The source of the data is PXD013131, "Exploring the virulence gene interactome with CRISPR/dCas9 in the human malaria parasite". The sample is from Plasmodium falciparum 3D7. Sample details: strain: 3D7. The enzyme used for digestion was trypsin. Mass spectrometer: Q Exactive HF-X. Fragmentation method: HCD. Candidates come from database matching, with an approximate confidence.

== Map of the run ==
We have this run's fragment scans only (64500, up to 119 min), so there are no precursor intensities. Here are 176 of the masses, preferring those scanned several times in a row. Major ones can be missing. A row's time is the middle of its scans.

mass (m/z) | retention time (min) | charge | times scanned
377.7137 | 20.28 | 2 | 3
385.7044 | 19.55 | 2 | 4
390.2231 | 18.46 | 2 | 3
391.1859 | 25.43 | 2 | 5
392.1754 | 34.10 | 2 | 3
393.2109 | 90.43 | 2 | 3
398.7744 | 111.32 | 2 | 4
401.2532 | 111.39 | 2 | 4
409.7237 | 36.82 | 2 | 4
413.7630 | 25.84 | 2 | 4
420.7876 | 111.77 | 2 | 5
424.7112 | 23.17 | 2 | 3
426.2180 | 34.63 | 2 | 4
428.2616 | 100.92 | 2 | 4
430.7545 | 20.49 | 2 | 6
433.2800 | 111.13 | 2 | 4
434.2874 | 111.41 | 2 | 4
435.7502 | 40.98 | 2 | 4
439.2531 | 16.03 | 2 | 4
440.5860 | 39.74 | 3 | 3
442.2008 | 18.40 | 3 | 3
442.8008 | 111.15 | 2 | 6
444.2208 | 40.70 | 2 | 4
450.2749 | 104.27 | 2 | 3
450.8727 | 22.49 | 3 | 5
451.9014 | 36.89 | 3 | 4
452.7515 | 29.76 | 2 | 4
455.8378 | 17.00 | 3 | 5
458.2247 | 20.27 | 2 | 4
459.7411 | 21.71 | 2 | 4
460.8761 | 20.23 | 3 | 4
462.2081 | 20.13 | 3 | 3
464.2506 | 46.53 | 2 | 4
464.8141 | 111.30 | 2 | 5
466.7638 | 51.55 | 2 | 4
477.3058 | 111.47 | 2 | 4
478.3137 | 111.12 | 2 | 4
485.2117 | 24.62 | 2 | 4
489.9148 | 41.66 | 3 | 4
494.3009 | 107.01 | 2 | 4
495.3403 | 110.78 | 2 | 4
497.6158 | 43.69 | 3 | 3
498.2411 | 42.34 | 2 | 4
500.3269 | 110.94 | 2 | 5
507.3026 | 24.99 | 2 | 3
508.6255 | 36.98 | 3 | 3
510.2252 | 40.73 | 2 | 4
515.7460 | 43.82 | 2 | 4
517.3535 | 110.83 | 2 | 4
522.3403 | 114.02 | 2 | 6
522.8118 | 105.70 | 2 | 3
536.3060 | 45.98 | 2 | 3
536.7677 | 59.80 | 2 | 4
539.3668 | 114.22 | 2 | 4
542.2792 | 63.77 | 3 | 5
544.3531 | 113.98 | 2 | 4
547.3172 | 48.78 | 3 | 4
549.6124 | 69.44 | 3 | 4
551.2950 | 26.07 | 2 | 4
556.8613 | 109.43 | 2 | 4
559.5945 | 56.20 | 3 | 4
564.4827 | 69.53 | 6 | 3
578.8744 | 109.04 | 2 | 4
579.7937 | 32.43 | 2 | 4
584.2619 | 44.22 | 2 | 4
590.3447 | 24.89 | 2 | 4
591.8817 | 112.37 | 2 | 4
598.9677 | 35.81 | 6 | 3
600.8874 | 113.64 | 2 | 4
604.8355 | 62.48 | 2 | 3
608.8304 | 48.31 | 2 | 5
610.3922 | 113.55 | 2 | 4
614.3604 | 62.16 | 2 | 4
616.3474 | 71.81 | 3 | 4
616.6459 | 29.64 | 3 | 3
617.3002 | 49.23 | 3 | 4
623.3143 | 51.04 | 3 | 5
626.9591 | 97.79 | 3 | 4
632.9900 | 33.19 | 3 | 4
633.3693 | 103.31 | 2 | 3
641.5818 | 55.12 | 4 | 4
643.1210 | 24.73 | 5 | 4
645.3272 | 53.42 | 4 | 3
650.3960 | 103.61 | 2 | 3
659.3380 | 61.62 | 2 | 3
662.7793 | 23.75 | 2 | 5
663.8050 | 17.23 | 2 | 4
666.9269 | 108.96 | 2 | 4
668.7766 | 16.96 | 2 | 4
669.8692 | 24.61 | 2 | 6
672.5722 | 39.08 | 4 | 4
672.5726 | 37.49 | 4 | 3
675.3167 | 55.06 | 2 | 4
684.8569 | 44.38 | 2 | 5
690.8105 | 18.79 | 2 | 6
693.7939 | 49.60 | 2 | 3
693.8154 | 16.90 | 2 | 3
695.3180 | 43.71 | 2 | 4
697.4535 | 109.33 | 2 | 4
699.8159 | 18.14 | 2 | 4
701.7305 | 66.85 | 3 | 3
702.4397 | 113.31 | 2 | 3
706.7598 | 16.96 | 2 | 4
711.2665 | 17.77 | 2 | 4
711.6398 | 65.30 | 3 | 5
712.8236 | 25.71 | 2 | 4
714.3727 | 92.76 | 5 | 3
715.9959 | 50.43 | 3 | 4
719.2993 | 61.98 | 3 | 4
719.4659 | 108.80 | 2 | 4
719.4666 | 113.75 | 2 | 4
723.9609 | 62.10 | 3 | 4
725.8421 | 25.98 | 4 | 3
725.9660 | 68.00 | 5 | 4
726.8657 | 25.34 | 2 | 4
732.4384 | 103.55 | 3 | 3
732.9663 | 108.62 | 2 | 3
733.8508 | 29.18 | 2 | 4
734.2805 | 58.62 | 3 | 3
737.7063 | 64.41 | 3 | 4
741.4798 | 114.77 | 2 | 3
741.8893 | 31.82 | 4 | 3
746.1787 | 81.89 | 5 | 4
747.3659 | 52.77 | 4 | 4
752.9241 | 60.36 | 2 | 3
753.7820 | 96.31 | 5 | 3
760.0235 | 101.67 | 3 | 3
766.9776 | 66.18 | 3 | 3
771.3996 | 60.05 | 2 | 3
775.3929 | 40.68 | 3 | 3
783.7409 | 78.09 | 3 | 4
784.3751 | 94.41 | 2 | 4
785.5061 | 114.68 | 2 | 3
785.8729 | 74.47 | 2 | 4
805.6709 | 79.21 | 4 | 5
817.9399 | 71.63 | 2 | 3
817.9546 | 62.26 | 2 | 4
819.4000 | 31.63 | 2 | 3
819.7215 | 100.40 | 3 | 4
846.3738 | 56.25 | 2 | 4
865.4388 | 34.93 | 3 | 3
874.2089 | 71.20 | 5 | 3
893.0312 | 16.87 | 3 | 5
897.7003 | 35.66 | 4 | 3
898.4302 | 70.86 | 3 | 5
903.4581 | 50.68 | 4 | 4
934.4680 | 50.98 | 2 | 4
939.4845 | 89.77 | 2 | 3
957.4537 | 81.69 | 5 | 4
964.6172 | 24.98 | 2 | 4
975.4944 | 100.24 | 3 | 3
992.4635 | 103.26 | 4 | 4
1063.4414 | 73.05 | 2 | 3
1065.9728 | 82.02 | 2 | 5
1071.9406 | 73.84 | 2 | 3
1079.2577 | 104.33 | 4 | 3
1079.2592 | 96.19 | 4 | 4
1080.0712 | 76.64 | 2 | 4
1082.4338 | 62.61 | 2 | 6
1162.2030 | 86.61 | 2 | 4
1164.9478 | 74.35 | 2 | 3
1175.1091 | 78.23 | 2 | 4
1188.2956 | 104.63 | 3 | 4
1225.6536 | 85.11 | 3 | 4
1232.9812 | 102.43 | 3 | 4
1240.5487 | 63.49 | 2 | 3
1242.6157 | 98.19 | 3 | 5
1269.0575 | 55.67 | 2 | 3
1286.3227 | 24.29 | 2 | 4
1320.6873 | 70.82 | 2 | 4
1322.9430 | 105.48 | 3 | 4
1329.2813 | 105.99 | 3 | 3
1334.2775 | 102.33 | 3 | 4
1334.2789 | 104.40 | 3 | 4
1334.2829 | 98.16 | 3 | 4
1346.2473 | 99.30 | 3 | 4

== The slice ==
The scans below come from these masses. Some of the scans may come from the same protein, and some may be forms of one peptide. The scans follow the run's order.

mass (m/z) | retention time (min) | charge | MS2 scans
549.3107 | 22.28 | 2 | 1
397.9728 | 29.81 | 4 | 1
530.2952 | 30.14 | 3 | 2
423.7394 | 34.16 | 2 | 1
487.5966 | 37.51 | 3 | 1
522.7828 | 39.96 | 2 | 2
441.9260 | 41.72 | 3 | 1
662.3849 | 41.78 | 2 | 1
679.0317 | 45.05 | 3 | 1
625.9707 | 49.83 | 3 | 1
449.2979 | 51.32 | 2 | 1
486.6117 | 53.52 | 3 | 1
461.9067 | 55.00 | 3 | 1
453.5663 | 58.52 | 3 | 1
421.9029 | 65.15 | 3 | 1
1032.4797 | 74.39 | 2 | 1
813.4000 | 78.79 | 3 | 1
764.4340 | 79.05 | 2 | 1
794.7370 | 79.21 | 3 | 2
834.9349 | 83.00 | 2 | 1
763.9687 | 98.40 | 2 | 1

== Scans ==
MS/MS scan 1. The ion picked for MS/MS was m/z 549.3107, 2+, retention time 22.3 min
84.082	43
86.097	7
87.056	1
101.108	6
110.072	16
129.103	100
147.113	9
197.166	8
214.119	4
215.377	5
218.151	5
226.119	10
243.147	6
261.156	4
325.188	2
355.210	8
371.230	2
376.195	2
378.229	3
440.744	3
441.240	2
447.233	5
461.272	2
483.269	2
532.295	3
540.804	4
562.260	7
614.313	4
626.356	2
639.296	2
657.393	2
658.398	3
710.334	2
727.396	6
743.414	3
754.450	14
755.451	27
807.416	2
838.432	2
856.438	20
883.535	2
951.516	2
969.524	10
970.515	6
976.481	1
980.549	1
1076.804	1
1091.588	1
Peptide candidates:
1. KIELMQHAK: 99%
From: Large ribosomal subunit protein eL43 (RPL37A, O96184)
Identified fragments: 84.082 = imm. K-NH3, 86.097 = imm. L/I, 101.108 = a1, 110.072 = imm. H, 129.103 = y1-H2O, 147.113 = y1, 218.151 = y2, 355.210 = y3, 371.230 = b3, 440.744 = b7^2, 483.269 = y4, 540.804 = p-NH3^2, 614.313 = y5, 727.396 = y6, 743.414 = b6, 838.432 = y7-H2O, 856.438 = y7, 951.516 = b8, 969.524 = y8

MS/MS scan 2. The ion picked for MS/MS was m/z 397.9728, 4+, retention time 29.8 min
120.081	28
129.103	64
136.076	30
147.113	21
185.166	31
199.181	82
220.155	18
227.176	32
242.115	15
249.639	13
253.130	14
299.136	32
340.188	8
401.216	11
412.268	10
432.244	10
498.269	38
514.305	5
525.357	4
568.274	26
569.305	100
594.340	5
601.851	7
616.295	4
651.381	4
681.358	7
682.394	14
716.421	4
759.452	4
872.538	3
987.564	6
Peptide candidates:
1. TGEVSKDISFLHKK: 90%
From: 60S ribosomal protein L27 (PF3D7_1460700, Q8IKM5)
Identified fragments: 120.081 = imm. F, 129.103 = y1-H2O, 147.113 = y1, 412.268 = y3, 525.357 = y4, 601.851 = y10^2, 651.381 = y11^2, 759.452 = y6, 872.538 = y7, 987.564 = y8

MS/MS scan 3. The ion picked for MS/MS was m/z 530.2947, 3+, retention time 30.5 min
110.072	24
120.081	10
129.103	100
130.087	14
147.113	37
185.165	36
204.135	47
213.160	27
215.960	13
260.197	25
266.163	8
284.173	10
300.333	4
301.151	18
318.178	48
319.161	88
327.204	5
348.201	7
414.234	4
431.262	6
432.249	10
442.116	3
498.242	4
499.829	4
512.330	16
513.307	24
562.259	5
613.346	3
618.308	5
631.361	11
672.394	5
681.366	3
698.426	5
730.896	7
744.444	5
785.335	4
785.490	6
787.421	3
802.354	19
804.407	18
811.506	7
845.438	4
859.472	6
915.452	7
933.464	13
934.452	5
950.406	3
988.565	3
Peptide candidates:
1. KTGEVSKDISFLHK: 90%
From: 60S ribosomal protein L27 (PF3D7_1460700, Q8IKM5)
Identified fragments: 110.072 = imm. H, 120.081 = imm. F, 129.103 = y1-H2O, 130.087 = y1-NH3, 147.113 = y1, 266.163 = y2-H2O, 284.173 = y2, 613.346 = y5-H2O, 631.361 = y5, 730.896 = y13^2, 744.444 = y6, 845.438 = b8, 859.472 = y7

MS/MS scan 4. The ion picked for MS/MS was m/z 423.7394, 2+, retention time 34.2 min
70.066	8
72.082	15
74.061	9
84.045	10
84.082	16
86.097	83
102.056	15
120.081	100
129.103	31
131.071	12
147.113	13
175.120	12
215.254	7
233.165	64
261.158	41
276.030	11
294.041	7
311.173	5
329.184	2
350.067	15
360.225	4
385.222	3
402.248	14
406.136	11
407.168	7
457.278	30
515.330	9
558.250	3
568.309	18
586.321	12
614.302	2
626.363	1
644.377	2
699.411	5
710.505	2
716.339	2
Peptide candidates:
1. FLEPVNK: 99%
From: 60S ribosomal protein L27 (PF3D7_1460700, Q8IKM5)
Identified fragments: 70.066 = imm. P, 72.082 = imm. V, 84.045 = imm. E-H2O, 84.082 = imm. K-NH3, 86.097 = imm. L/I, 102.056 = imm. E, 120.081 = imm. F, 129.103 = y1-H2O, 147.113 = y1, 233.165 = a2, 261.158 = b2, 311.173 = int. PVN, 360.225 = y3, 457.278 = y4, 568.309 = b5-H2O, 586.321 = b5, 699.411 = y6

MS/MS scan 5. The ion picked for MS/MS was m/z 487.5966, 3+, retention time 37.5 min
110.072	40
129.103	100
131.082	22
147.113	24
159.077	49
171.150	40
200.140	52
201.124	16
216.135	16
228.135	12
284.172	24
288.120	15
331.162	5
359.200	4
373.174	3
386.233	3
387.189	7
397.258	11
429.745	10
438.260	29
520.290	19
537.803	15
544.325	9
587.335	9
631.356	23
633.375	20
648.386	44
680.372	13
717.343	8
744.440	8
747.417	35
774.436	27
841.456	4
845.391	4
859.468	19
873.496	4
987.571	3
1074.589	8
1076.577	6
Compared with scan 2, this peptide measures about 128.09 Da lighter. Shared peaks include scan 2's y1. Moved by the same mass: that scan's y3 to 284.172 (y2 here), y4 to 397.258 (y3 here), y6 to 631.356 (y5 here), y7 to 744.440 (y6 here), y8 to 859.468 (y7 here).
Peptide candidates:
1. TGEVSKDISFLHK: 99%
From: 60S ribosomal protein L27 (PF3D7_1460700, Q8IKM5)
Identified fragments: 110.072 = imm. H, 129.103 = y1-H2O, 131.082 = a2, 147.113 = y1, 159.077 = b2, 201.124 = int. IS, 216.135 = int. SK, 284.172 = y2, 288.120 = b3, 331.162 = int. SKD, 373.174 = int. GEVS, 387.189 = b4, 397.258 = y3, 537.803 = y9^2, 544.325 = y4, 587.335 = y10^2, 631.356 = y5, 680.372 = y12^2, 717.343 = b7, 744.440 = y6, 841.456 = y7-H2O, 859.468 = y7, 987.571 = y8, 1074.589 = y9

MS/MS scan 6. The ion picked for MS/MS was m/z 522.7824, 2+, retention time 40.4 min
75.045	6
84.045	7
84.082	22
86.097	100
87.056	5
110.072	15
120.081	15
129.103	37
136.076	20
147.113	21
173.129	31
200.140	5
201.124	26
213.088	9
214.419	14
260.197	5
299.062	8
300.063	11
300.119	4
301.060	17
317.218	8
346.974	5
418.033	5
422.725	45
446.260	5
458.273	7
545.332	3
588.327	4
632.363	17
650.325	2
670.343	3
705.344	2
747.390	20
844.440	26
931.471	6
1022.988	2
Peptide candidates:
1. ISPDSVEGIK: 99%
From: Glideosome-associated connector (PF3D7_1361800, A0A5K1K8J3)
Identified fragments: 84.045 = imm. E-H2O, 84.082 = imm. K-NH3, 86.097 = imm. L/I, 129.103 = y1-H2O, 147.113 = y1, 173.129 = a2, 201.124 = b2, 213.088 = int. PD, 260.197 = y2, 300.119 = int. SPD, 317.218 = y3, 422.725 = y8^2, 446.260 = y4, 545.332 = y5, 632.363 = y6, 747.390 = y7, 844.440 = y8, 931.471 = y9

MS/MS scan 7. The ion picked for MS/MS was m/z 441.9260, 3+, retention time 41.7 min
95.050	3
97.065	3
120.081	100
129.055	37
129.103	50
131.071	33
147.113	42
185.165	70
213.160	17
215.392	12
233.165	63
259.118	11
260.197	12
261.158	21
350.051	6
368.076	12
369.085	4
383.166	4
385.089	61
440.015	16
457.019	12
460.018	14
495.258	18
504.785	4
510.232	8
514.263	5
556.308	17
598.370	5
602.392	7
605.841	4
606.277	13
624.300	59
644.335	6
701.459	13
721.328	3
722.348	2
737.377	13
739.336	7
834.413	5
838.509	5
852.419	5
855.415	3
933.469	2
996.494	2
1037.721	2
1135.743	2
Peptide candidates:
1. IVSDAHVQTLLK: 99%
From: Glideosome-associated connector (PF3D7_1361800, A0A5K1K8J3)
Identified fragments: 129.103 = y1-H2O, 147.113 = y1, 185.165 = a2, 213.160 = b2, 260.197 = y2, 556.308 = y10^2, 602.392 = y5, 605.841 = y11^2, 701.459 = y6, 838.509 = y7, 933.469 = b9-H2O

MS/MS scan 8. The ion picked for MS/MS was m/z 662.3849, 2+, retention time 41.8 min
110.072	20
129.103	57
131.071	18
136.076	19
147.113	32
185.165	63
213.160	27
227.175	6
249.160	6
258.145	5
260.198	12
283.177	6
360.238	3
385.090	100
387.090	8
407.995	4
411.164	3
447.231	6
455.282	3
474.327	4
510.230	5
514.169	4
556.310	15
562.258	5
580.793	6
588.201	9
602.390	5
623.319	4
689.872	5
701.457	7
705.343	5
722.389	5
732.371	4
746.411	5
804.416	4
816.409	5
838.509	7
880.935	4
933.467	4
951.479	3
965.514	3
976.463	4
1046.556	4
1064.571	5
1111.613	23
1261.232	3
The same neutral mass as scan 7, in a different charge state and at about the same time. Recurring here: scan 7's b2, y1, y2, y5, y6, y7 and y10^2.
Peptide candidates:
1. IVSDAHVQTLLK: 99%
From: Glideosome-associated connector (PF3D7_1361800, A0A5K1K8J3)
Identified fragments: 110.072 = imm. H, 129.103 = y1-H2O, 147.113 = y1, 185.165 = a2, 213.160 = b2, 227.175 = int. LL, 260.198 = y2, 411.164 = int. SDAH, 455.282 = y8^2, 474.327 = y4, 556.310 = y10^2, 602.390 = y5, 623.319 = b6, 701.457 = y6, 722.389 = b7, 838.509 = y7, 933.467 = b9-H2O, 951.479 = b9, 1046.556 = b10-H2O, 1064.571 = b10, 1111.613 = y10

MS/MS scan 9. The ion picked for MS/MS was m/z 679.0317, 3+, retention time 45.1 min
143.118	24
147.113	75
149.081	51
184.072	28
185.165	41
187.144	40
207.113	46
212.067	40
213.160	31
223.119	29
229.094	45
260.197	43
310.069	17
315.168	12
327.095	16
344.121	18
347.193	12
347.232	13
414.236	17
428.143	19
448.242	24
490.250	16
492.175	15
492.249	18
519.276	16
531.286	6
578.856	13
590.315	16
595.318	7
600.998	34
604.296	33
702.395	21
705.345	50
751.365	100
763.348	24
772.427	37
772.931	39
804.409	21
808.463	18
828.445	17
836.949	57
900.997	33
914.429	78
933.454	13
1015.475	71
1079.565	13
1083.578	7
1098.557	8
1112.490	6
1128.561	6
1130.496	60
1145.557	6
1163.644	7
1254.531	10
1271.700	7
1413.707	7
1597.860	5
Peptide candidates:
1. AYKENASDALDRGVVVSIK: 90%
From: Glideosome-associated connector (PF3D7_1361800, A0A5K1K8J3)
Identified fragments: 147.113 = y1, 207.113 = a2, 260.197 = y2, 347.232 = y3, 492.249 = b4, 578.856 = y11^2, 600.998 = y17^3, 772.427 = y15^2, 772.931 = y15^2 13C, 836.949 = y16^2, 900.997 = y17^2
Probable co-eluting peptide: NNDTYFNDDIK, charge 2, m/z 679.80; its peaks: 229.094 = b2, 344.121 = b3, 490.250 = y4, 604.296 = y5, 751.365 = y6, 914.429 = y7, 1015.475 = y8, 1130.496 = y9

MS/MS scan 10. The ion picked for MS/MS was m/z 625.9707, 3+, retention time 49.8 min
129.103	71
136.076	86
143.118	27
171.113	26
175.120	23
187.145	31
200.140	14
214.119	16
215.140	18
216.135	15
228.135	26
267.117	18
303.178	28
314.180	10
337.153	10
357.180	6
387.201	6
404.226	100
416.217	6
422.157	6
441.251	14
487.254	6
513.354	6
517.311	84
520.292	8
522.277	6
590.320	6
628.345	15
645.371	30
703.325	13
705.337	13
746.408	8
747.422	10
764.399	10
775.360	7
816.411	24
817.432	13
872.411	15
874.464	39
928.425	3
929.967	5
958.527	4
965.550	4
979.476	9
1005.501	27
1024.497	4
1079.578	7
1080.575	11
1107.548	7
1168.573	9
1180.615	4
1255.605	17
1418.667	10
Peptide candidates:
1. LGGVMYSYMGADEQVKK: 99%
From: Glideosome-associated connector (PF3D7_1361800, A0A5K1K8J3)
Identified fragments: 129.103 = y1-H2O, 136.076 = imm. Y, 143.118 = a2, 171.113 = b2, 200.140 = a3, 214.119 = int. GGV, 228.135 = b3, 357.180 = int. EQV, 746.408 = y6, 775.360 = y13^2, 817.432 = y7, 874.464 = y8, 1005.501 = y9, 1168.573 = y10, 1255.605 = y11, 1418.667 = y12

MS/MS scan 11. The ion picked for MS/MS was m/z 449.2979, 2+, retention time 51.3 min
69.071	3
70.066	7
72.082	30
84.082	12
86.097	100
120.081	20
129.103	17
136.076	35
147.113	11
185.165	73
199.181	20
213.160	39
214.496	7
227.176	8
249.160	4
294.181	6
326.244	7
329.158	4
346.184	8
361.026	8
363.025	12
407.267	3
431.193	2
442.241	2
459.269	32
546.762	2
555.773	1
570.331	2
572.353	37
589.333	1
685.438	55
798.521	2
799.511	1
Peptide candidates:
1. VIIILNGR: 99%
From: 60S ribosomal protein L27 (PF3D7_1460700, Q8IKM5)
Identified fragments: 72.082 = imm. V, 86.097 = imm. L/I, 185.165 = a2, 199.181 = int. II-CO, 213.160 = b2, 227.176 = int. II, 326.244 = b3, 329.158 = y3-NH3, 346.184 = y3, 442.241 = y4-NH3, 459.269 = y4, 572.353 = y5, 685.438 = y6, 798.521 = y7

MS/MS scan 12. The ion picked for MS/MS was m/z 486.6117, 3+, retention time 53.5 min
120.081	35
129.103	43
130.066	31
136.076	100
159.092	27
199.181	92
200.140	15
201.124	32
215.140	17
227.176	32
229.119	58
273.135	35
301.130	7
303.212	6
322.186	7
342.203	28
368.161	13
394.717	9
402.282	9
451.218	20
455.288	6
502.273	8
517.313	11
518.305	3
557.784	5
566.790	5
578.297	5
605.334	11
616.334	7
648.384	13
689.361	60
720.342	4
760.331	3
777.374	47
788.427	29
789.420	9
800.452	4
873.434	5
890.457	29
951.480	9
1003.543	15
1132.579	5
Peptide candidates:
1. LIVELIGDSEKNK: 99%
From: Glideosome-associated connector (PF3D7_1361800, A0A5K1K8J3)
Identified fragments: 129.103 = y1-H2O, 199.181 = a2, 227.176 = b2, 342.203 = int. IVE, 455.288 = b4, 502.273 = y9^2, 557.784 = y10-H2O^2, 566.790 = y10^2, 605.334 = y5, 616.334 = y11^2, 720.342 = y6, 777.374 = y7, 873.434 = y8-NH3, 890.457 = y8, 1003.543 = y9, 1132.579 = y10
Probable co-eluting peptide: NWGFYVGDDVKR, charge 3, m/z 485.91; its peaks: 301.130 = b2, 303.212 = y2, 402.282 = y3, 517.313 = y4, 689.361 = y6, 788.427 = y7

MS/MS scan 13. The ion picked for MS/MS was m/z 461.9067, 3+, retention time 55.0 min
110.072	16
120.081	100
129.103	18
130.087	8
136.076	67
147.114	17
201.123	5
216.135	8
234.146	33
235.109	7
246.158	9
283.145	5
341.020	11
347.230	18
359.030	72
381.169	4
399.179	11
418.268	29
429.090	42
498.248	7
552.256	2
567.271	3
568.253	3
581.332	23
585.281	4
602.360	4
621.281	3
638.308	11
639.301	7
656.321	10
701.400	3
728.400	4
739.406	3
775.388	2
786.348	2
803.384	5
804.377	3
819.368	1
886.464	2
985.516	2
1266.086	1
Peptide candidates:
1. NFHVSAFYALSK: 99%
From: Glideosome-associated connector (PF3D7_1361800, A0A5K1K8J3)
Identified fragments: 110.072 = imm. H, 120.081 = imm. F, 129.103 = y1-H2O, 130.087 = y1-NH3, 136.076 = imm. Y, 147.114 = y1, 201.123 = y4-NH3^2, 216.135 = y2-H2O, 234.146 = y2, 235.109 = int. YA, 347.230 = y3, 381.169 = b3-H2O, 399.179 = b3, 418.268 = y4, 498.248 = b4, 567.271 = b5-H2O, 568.253 = b5-NH3, 581.332 = y5, 585.281 = b5, 638.308 = b6-H2O, 656.321 = b6, 728.400 = y6, 775.388 = a7, 803.384 = b7, 886.464 = y8

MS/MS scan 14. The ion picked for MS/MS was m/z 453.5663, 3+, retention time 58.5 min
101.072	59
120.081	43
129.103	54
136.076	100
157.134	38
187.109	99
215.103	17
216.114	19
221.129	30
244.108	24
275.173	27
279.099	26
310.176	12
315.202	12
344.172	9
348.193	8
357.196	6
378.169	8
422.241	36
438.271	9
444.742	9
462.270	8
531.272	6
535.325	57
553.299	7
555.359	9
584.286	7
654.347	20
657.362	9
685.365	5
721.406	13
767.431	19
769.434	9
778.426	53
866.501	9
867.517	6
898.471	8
Peptide candidates:
1. DVYDVLTDYKK: 99%
From: Glideosome-associated connector (PF3D7_1361800, A0A5K1K8J3)
Identified fragments: 129.103 = y1-H2O, 136.076 = imm. Y, 187.109 = a2, 215.103 = b2, 378.169 = b3, 438.271 = y3, 553.299 = y4, 654.347 = y5, 767.431 = y6, 866.501 = y7

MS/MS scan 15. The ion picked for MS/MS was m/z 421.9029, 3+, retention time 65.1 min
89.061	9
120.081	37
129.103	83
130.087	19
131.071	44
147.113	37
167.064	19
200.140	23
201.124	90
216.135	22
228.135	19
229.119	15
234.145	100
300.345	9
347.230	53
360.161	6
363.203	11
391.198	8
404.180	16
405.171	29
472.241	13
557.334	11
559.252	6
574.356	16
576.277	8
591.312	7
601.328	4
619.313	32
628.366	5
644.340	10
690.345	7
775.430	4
Peptide candidates:
1. DIKDFANIISK: 99%
From: Glideosome-associated connector (PF3D7_1361800, A0A5K1K8J3)
Identified fragments: 120.081 = imm. F, 129.103 = y1-H2O, 130.087 = y1-NH3, 147.113 = y1, 200.140 = int. NI-CO, 201.124 = a2, 216.135 = y2-H2O, 228.135 = int. NI, 229.119 = b2, 234.145 = y2, 347.230 = y3, 391.198 = int. KDF, 472.241 = b4, 557.334 = y5-NH3, 574.356 = y5, 591.312 = a5, 619.313 = b5, 628.366 = y6-NH3, 690.345 = b6, 775.430 = y7-NH3

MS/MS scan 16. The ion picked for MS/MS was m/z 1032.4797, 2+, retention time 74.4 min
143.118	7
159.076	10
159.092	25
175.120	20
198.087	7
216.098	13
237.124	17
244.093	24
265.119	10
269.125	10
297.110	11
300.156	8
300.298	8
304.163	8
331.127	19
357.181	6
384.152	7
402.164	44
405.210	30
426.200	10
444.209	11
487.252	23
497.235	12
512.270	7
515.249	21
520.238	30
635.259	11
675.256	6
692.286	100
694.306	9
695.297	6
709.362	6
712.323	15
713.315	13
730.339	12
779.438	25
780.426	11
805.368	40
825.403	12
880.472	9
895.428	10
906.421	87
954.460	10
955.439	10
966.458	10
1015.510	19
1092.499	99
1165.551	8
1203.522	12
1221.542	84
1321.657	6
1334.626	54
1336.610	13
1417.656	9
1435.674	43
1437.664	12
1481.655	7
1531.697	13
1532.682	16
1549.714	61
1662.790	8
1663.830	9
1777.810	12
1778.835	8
Peptide candidates:
1. ASQDLNTLEWTIGDDTER: 99%
From: Glideosome-associated connector (PF3D7_1361800, A0A5K1K8J3)
Identified fragments: 159.076 = b2, 159.092 = imm. W, 175.120 = y1, 198.087 = int. SQ-H2O, 216.098 = int. SQ, 244.093 = int. QD, 269.125 = b3-H2O, 304.163 = y2, 331.127 = int. SQD, 357.181 = int. QDL, 384.152 = b4-H2O, 402.164 = b4, 405.210 = y3, 444.209 = int. SQDL, 487.252 = a5, 497.235 = b5-H2O, 515.249 = b5, 520.238 = y4, 635.259 = y5, 675.256 = y6-NH3, 692.286 = y6, 712.323 = b7-H2O, 713.315 = b7-NH3, 730.339 = b7, 805.368 = y7, 906.421 = y8, 954.460 = b9-H2O, 955.439 = b9-NH3, 1092.499 = y9, 1203.522 = y10-H2O, 1221.542 = y10, 1334.626 = y11, 1417.656 = y12-H2O, 1435.674 = y12, 1531.697 = y13-H2O, 1532.682 = y13-NH3, 1549.714 = y13, 1662.790 = y14

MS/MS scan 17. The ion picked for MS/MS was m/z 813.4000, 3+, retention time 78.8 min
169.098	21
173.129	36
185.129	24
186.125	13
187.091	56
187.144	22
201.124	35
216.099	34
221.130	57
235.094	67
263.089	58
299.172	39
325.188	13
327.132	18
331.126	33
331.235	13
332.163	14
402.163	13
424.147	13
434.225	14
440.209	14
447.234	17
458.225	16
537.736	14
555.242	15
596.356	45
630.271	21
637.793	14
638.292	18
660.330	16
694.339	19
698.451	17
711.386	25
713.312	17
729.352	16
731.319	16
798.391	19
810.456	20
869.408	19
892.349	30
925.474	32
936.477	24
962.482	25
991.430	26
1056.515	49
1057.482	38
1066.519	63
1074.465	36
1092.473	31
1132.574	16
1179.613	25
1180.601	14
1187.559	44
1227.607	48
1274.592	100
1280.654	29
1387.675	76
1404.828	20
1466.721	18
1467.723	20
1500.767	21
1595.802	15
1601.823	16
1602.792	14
Against scan 16, this peptide measures about 374.23 Da heavier. Recurring here: scan 16's b4. Moved by the same mass: scan 16's y6 to 1066.519 (y9 here), y7 to 1179.613 (y10 here), y8 to 1280.654 (y11 here), y9 to 1466.721 (y12 here).
Peptide candidates:
1. ASQDLNTLEWTIGDDTERVFK: 90%
From: Glideosome-associated connector (PF3D7_1361800, A0A5K1K8J3)
Identified fragments: 402.163 = b4, 713.312 = b7-NH3, 798.391 = y13^2, 962.482 = y16^2, 1066.519 = y9, 1179.613 = y10, 1280.654 = y11, 1466.721 = y12, 1467.723 = y12 13C

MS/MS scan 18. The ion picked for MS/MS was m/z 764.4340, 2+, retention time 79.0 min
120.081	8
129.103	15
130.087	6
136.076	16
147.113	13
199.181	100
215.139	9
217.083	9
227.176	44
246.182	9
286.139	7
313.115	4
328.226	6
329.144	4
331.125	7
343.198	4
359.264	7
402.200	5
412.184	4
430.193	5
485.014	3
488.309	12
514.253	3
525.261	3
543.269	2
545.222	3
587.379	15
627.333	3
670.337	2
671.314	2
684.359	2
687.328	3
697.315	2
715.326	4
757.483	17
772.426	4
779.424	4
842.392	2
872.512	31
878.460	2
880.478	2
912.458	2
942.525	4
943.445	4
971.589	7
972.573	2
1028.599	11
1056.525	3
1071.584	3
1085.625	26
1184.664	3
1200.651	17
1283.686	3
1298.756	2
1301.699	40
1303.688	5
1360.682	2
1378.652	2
Peptide candidates:
1. LITDGGVDGIVEIVK: 99%
From: Glideosome-associated connector (PF3D7_1361800, A0A5K1K8J3)
Identified fragments: 129.103 = y1-H2O, 130.087 = y1-NH3, 147.113 = y1, 199.181 = a2, 215.139 = int. IT, 217.083 = int. TD, 227.176 = b2, 246.182 = y2, 286.139 = int. DGI, 328.226 = b3, 329.144 = int. DGGV, 331.125 = int. TDGG, 359.264 = y3, 488.309 = y4, 587.379 = y5, 757.483 = y7, 872.512 = y8, 971.589 = y9, 1028.599 = y10, 1085.625 = y11, 1200.651 = y12, 1283.686 = y13-H2O, 1301.699 = y13

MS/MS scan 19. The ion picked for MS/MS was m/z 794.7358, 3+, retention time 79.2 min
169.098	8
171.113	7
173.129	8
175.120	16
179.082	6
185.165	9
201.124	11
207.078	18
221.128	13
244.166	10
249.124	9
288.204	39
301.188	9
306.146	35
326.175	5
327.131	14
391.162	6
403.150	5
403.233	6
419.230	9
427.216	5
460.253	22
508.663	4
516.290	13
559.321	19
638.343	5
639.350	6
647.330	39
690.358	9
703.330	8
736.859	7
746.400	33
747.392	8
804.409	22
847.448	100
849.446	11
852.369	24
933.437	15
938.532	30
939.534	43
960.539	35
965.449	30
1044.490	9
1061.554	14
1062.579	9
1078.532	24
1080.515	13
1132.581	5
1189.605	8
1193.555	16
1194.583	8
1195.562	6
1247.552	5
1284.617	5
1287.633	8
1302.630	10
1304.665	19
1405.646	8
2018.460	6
Peptide candidates:
1. KYNGSMGNLIDQTITVMNLNR: 99%
From: Glideosome-associated connector (PF3D7_1361800, A0A5K1K8J3)
Identified fragments: 173.129 = int. TV-CO, 175.120 = y1, 201.124 = int. TV, 516.290 = y4, 647.330 = y5, 703.330 = b13-NH3^2, 746.400 = y6, 847.448 = y7, 852.369 = b8, 960.539 = y8, 965.449 = b9, 1078.532 = b10, 1193.555 = b11, 1287.633 = y11-NH3, 1304.665 = y11, 1405.646 = b13-NH3

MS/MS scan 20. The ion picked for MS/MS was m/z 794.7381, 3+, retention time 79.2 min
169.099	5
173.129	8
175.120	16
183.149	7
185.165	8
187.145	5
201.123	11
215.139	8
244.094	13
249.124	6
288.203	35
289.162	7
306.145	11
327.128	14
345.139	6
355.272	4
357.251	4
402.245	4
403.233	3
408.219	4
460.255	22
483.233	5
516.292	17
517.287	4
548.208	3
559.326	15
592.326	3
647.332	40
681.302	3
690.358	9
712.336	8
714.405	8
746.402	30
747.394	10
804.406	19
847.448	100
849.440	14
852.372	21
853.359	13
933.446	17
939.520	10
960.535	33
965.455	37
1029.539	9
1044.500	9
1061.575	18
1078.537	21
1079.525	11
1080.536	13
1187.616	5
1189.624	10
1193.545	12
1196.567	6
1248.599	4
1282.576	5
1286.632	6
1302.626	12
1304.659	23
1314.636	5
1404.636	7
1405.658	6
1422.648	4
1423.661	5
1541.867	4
The same precursor as scan 19 and at about the same time. The peaks in common include that scan's b11, y1, y4, y5, y6, y7, y8 and y11.
Peptide candidates:
1. KYNGSMGNLIDQTITVMNLNR: 99%
From: Glideosome-associated connector (PF3D7_1361800, A0A5K1K8J3)
Identified fragments: 173.129 = int. TV-CO, 175.120 = y1, 187.145 = int. TI-CO, 201.123 = int. TV, 215.139 = int. TI, 244.094 = int. DQ, 289.162 = y2, 327.128 = int. DQT-H2O, 345.139 = int. DQT, 402.245 = y3, 483.233 = b9^2, 516.292 = y4, 647.332 = y5, 681.302 = b6, 746.402 = y6, 847.448 = y7, 852.372 = b8, 960.535 = y8, 965.455 = b9, 1061.575 = y9, 1078.537 = b10, 1189.624 = y10, 1193.545 = b11, 1286.632 = y11-H2O, 1304.659 = y11, 1404.636 = b13-H2O, 1405.658 = b13-NH3, 1422.648 = b13, 1423.661 = b13 13C

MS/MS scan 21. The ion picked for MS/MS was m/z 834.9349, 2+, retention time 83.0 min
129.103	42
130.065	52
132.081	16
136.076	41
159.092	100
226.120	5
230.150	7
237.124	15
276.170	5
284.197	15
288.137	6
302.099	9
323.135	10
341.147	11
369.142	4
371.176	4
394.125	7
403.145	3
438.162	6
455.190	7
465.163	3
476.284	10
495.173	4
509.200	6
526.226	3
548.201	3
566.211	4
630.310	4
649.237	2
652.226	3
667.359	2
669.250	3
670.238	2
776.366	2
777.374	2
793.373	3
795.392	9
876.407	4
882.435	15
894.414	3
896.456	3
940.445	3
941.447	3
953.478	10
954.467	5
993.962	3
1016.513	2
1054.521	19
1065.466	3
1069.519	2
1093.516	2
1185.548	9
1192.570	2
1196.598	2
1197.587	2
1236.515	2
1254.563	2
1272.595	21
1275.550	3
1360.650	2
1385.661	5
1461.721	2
Peptide candidates:
1. LGIISMTASGFDSLTR: 99%
From: Glideosome-associated connector (PF3D7_1361800, A0A5K1K8J3)
Identified fragments: 276.170 = y2, 284.197 = b3, 476.284 = y4, 777.374 = y7-H2O, 795.392 = y7, 882.435 = y8, 953.478 = y9, 1054.521 = y10, 1185.548 = y11, 1254.563 = y12-H2O, 1272.595 = y12, 1385.661 = y13

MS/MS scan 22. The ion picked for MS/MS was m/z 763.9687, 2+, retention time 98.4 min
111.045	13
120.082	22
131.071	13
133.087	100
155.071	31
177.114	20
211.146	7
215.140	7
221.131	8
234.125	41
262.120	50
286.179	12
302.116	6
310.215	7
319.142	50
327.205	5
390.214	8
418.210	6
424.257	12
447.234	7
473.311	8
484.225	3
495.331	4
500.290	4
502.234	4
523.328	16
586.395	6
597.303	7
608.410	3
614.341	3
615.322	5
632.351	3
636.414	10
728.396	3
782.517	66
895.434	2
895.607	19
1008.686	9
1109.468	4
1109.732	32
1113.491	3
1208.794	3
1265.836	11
Peptide candidates:
1. NFGVTLIPVLNVLK: 99%
From: Glideosome-associated connector (PF3D7_1361800, A0A5K1K8J3)
Identified fragments: 120.082 = imm. F, 211.146 = int. IP, 215.140 = int. TL, 234.125 = a2, 262.120 = b2, 302.116 = b3-NH3, 310.215 = int. IPV, 319.142 = b3, 327.205 = int. VLN, 390.214 = a4, 418.210 = b4, 424.257 = int. PVLN, 473.311 = y4, 502.234 = b5-NH3, 523.328 = int. PVLNV, 586.395 = y5, 615.322 = b6-NH3, 636.414 = int. PVLNVL, 728.396 = b7-NH3, 782.517 = y7, 895.607 = y8, 1008.686 = y9, 1109.732 = y10, 1208.794 = y11, 1265.836 = y12

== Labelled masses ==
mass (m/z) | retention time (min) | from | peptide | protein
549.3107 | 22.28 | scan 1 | KIELMQHAK | RPL37A
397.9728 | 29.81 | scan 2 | TGEVSKDISFLHKK | 60S ribosomal protein L27 (Q8IKM5)
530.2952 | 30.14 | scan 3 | KTGEVSKDISFLHK | 60S ribosomal protein L27 (Q8IKM5)
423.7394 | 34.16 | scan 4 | FLEPVNK | 60S ribosomal protein L27 (Q8IKM5)
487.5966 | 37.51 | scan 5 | TGEVSKDISFLHK | 60S ribosomal protein L27 (Q8IKM5)
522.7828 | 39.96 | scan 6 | ISPDSVEGIK | Glideosome-associated connector (A0A5K1K8J3)
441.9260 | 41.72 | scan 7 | IVSDAHVQTLLK | Glideosome-associated connector (A0A5K1K8J3)
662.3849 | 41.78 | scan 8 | IVSDAHVQTLLK | Glideosome-associated connector (A0A5K1K8J3)
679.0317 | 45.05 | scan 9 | AYKENASDALDRGVVVSIK | Glideosome-associated connector (A0A5K1K8J3)
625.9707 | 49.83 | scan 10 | LGGVMYSYMGADEQVKK | Glideosome-associated connector (A0A5K1K8J3)
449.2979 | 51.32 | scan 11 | VIIILNGR | 60S ribosomal protein L27 (Q8IKM5)
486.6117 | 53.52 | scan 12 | LIVELIGDSEKNK | Glideosome-associated connector (A0A5K1K8J3)
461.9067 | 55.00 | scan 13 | NFHVSAFYALSK | Glideosome-associated connector (A0A5K1K8J3)
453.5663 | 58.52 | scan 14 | DVYDVLTDYKK | Glideosome-associated connector (A0A5K1K8J3)
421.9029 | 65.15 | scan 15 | DIKDFANIISK | Glideosome-associated connector (A0A5K1K8J3)
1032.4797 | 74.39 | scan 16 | ASQDLNTLEWTIGDDTER | Glideosome-associated connector (A0A5K1K8J3)
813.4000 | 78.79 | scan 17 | ASQDLNTLEWTIGDDTERVFK | Glideosome-associated connector (A0A5K1K8J3)
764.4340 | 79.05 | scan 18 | LITDGGVDGIVEIVK | Glideosome-associated connector (A0A5K1K8J3)
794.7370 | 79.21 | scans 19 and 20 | KYNGSMGNLIDQTITVMNLNR | Glideosome-associated connector (A0A5K1K8J3)
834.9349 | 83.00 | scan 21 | LGIISMTASGFDSLTR | Glideosome-associated connector (A0A5K1K8J3)
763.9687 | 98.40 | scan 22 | NFGVTLIPVLNVLK | Glideosome-associated connector (A0A5K1K8J3)

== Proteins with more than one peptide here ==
- Scans 2, 3, 4, 5 and 11: 5 peptides of 60S ribosomal protein L27 (PF3D7_1460700, Q8IKM5). These scans cover residues 10-17 and 122-143 of its 146 residues.
- Scans 6, 7, 8, 9, 10, 12, 13, 14, 15, 16, 17, 18, 19, 20, 21 and 22: 14 peptides of Glideosome-associated connector (PF3D7_1361800, A0A5K1K8J3). These scans cover residues 48-66, 105-119, 787-796, 1044-1056, 1194-1210, 1395-1415, 1678-1688, 1754-1765, 1794-1804, 1877-1888, 2114-2127, 2355-2370 and 2506-2526 of its 2605 residues.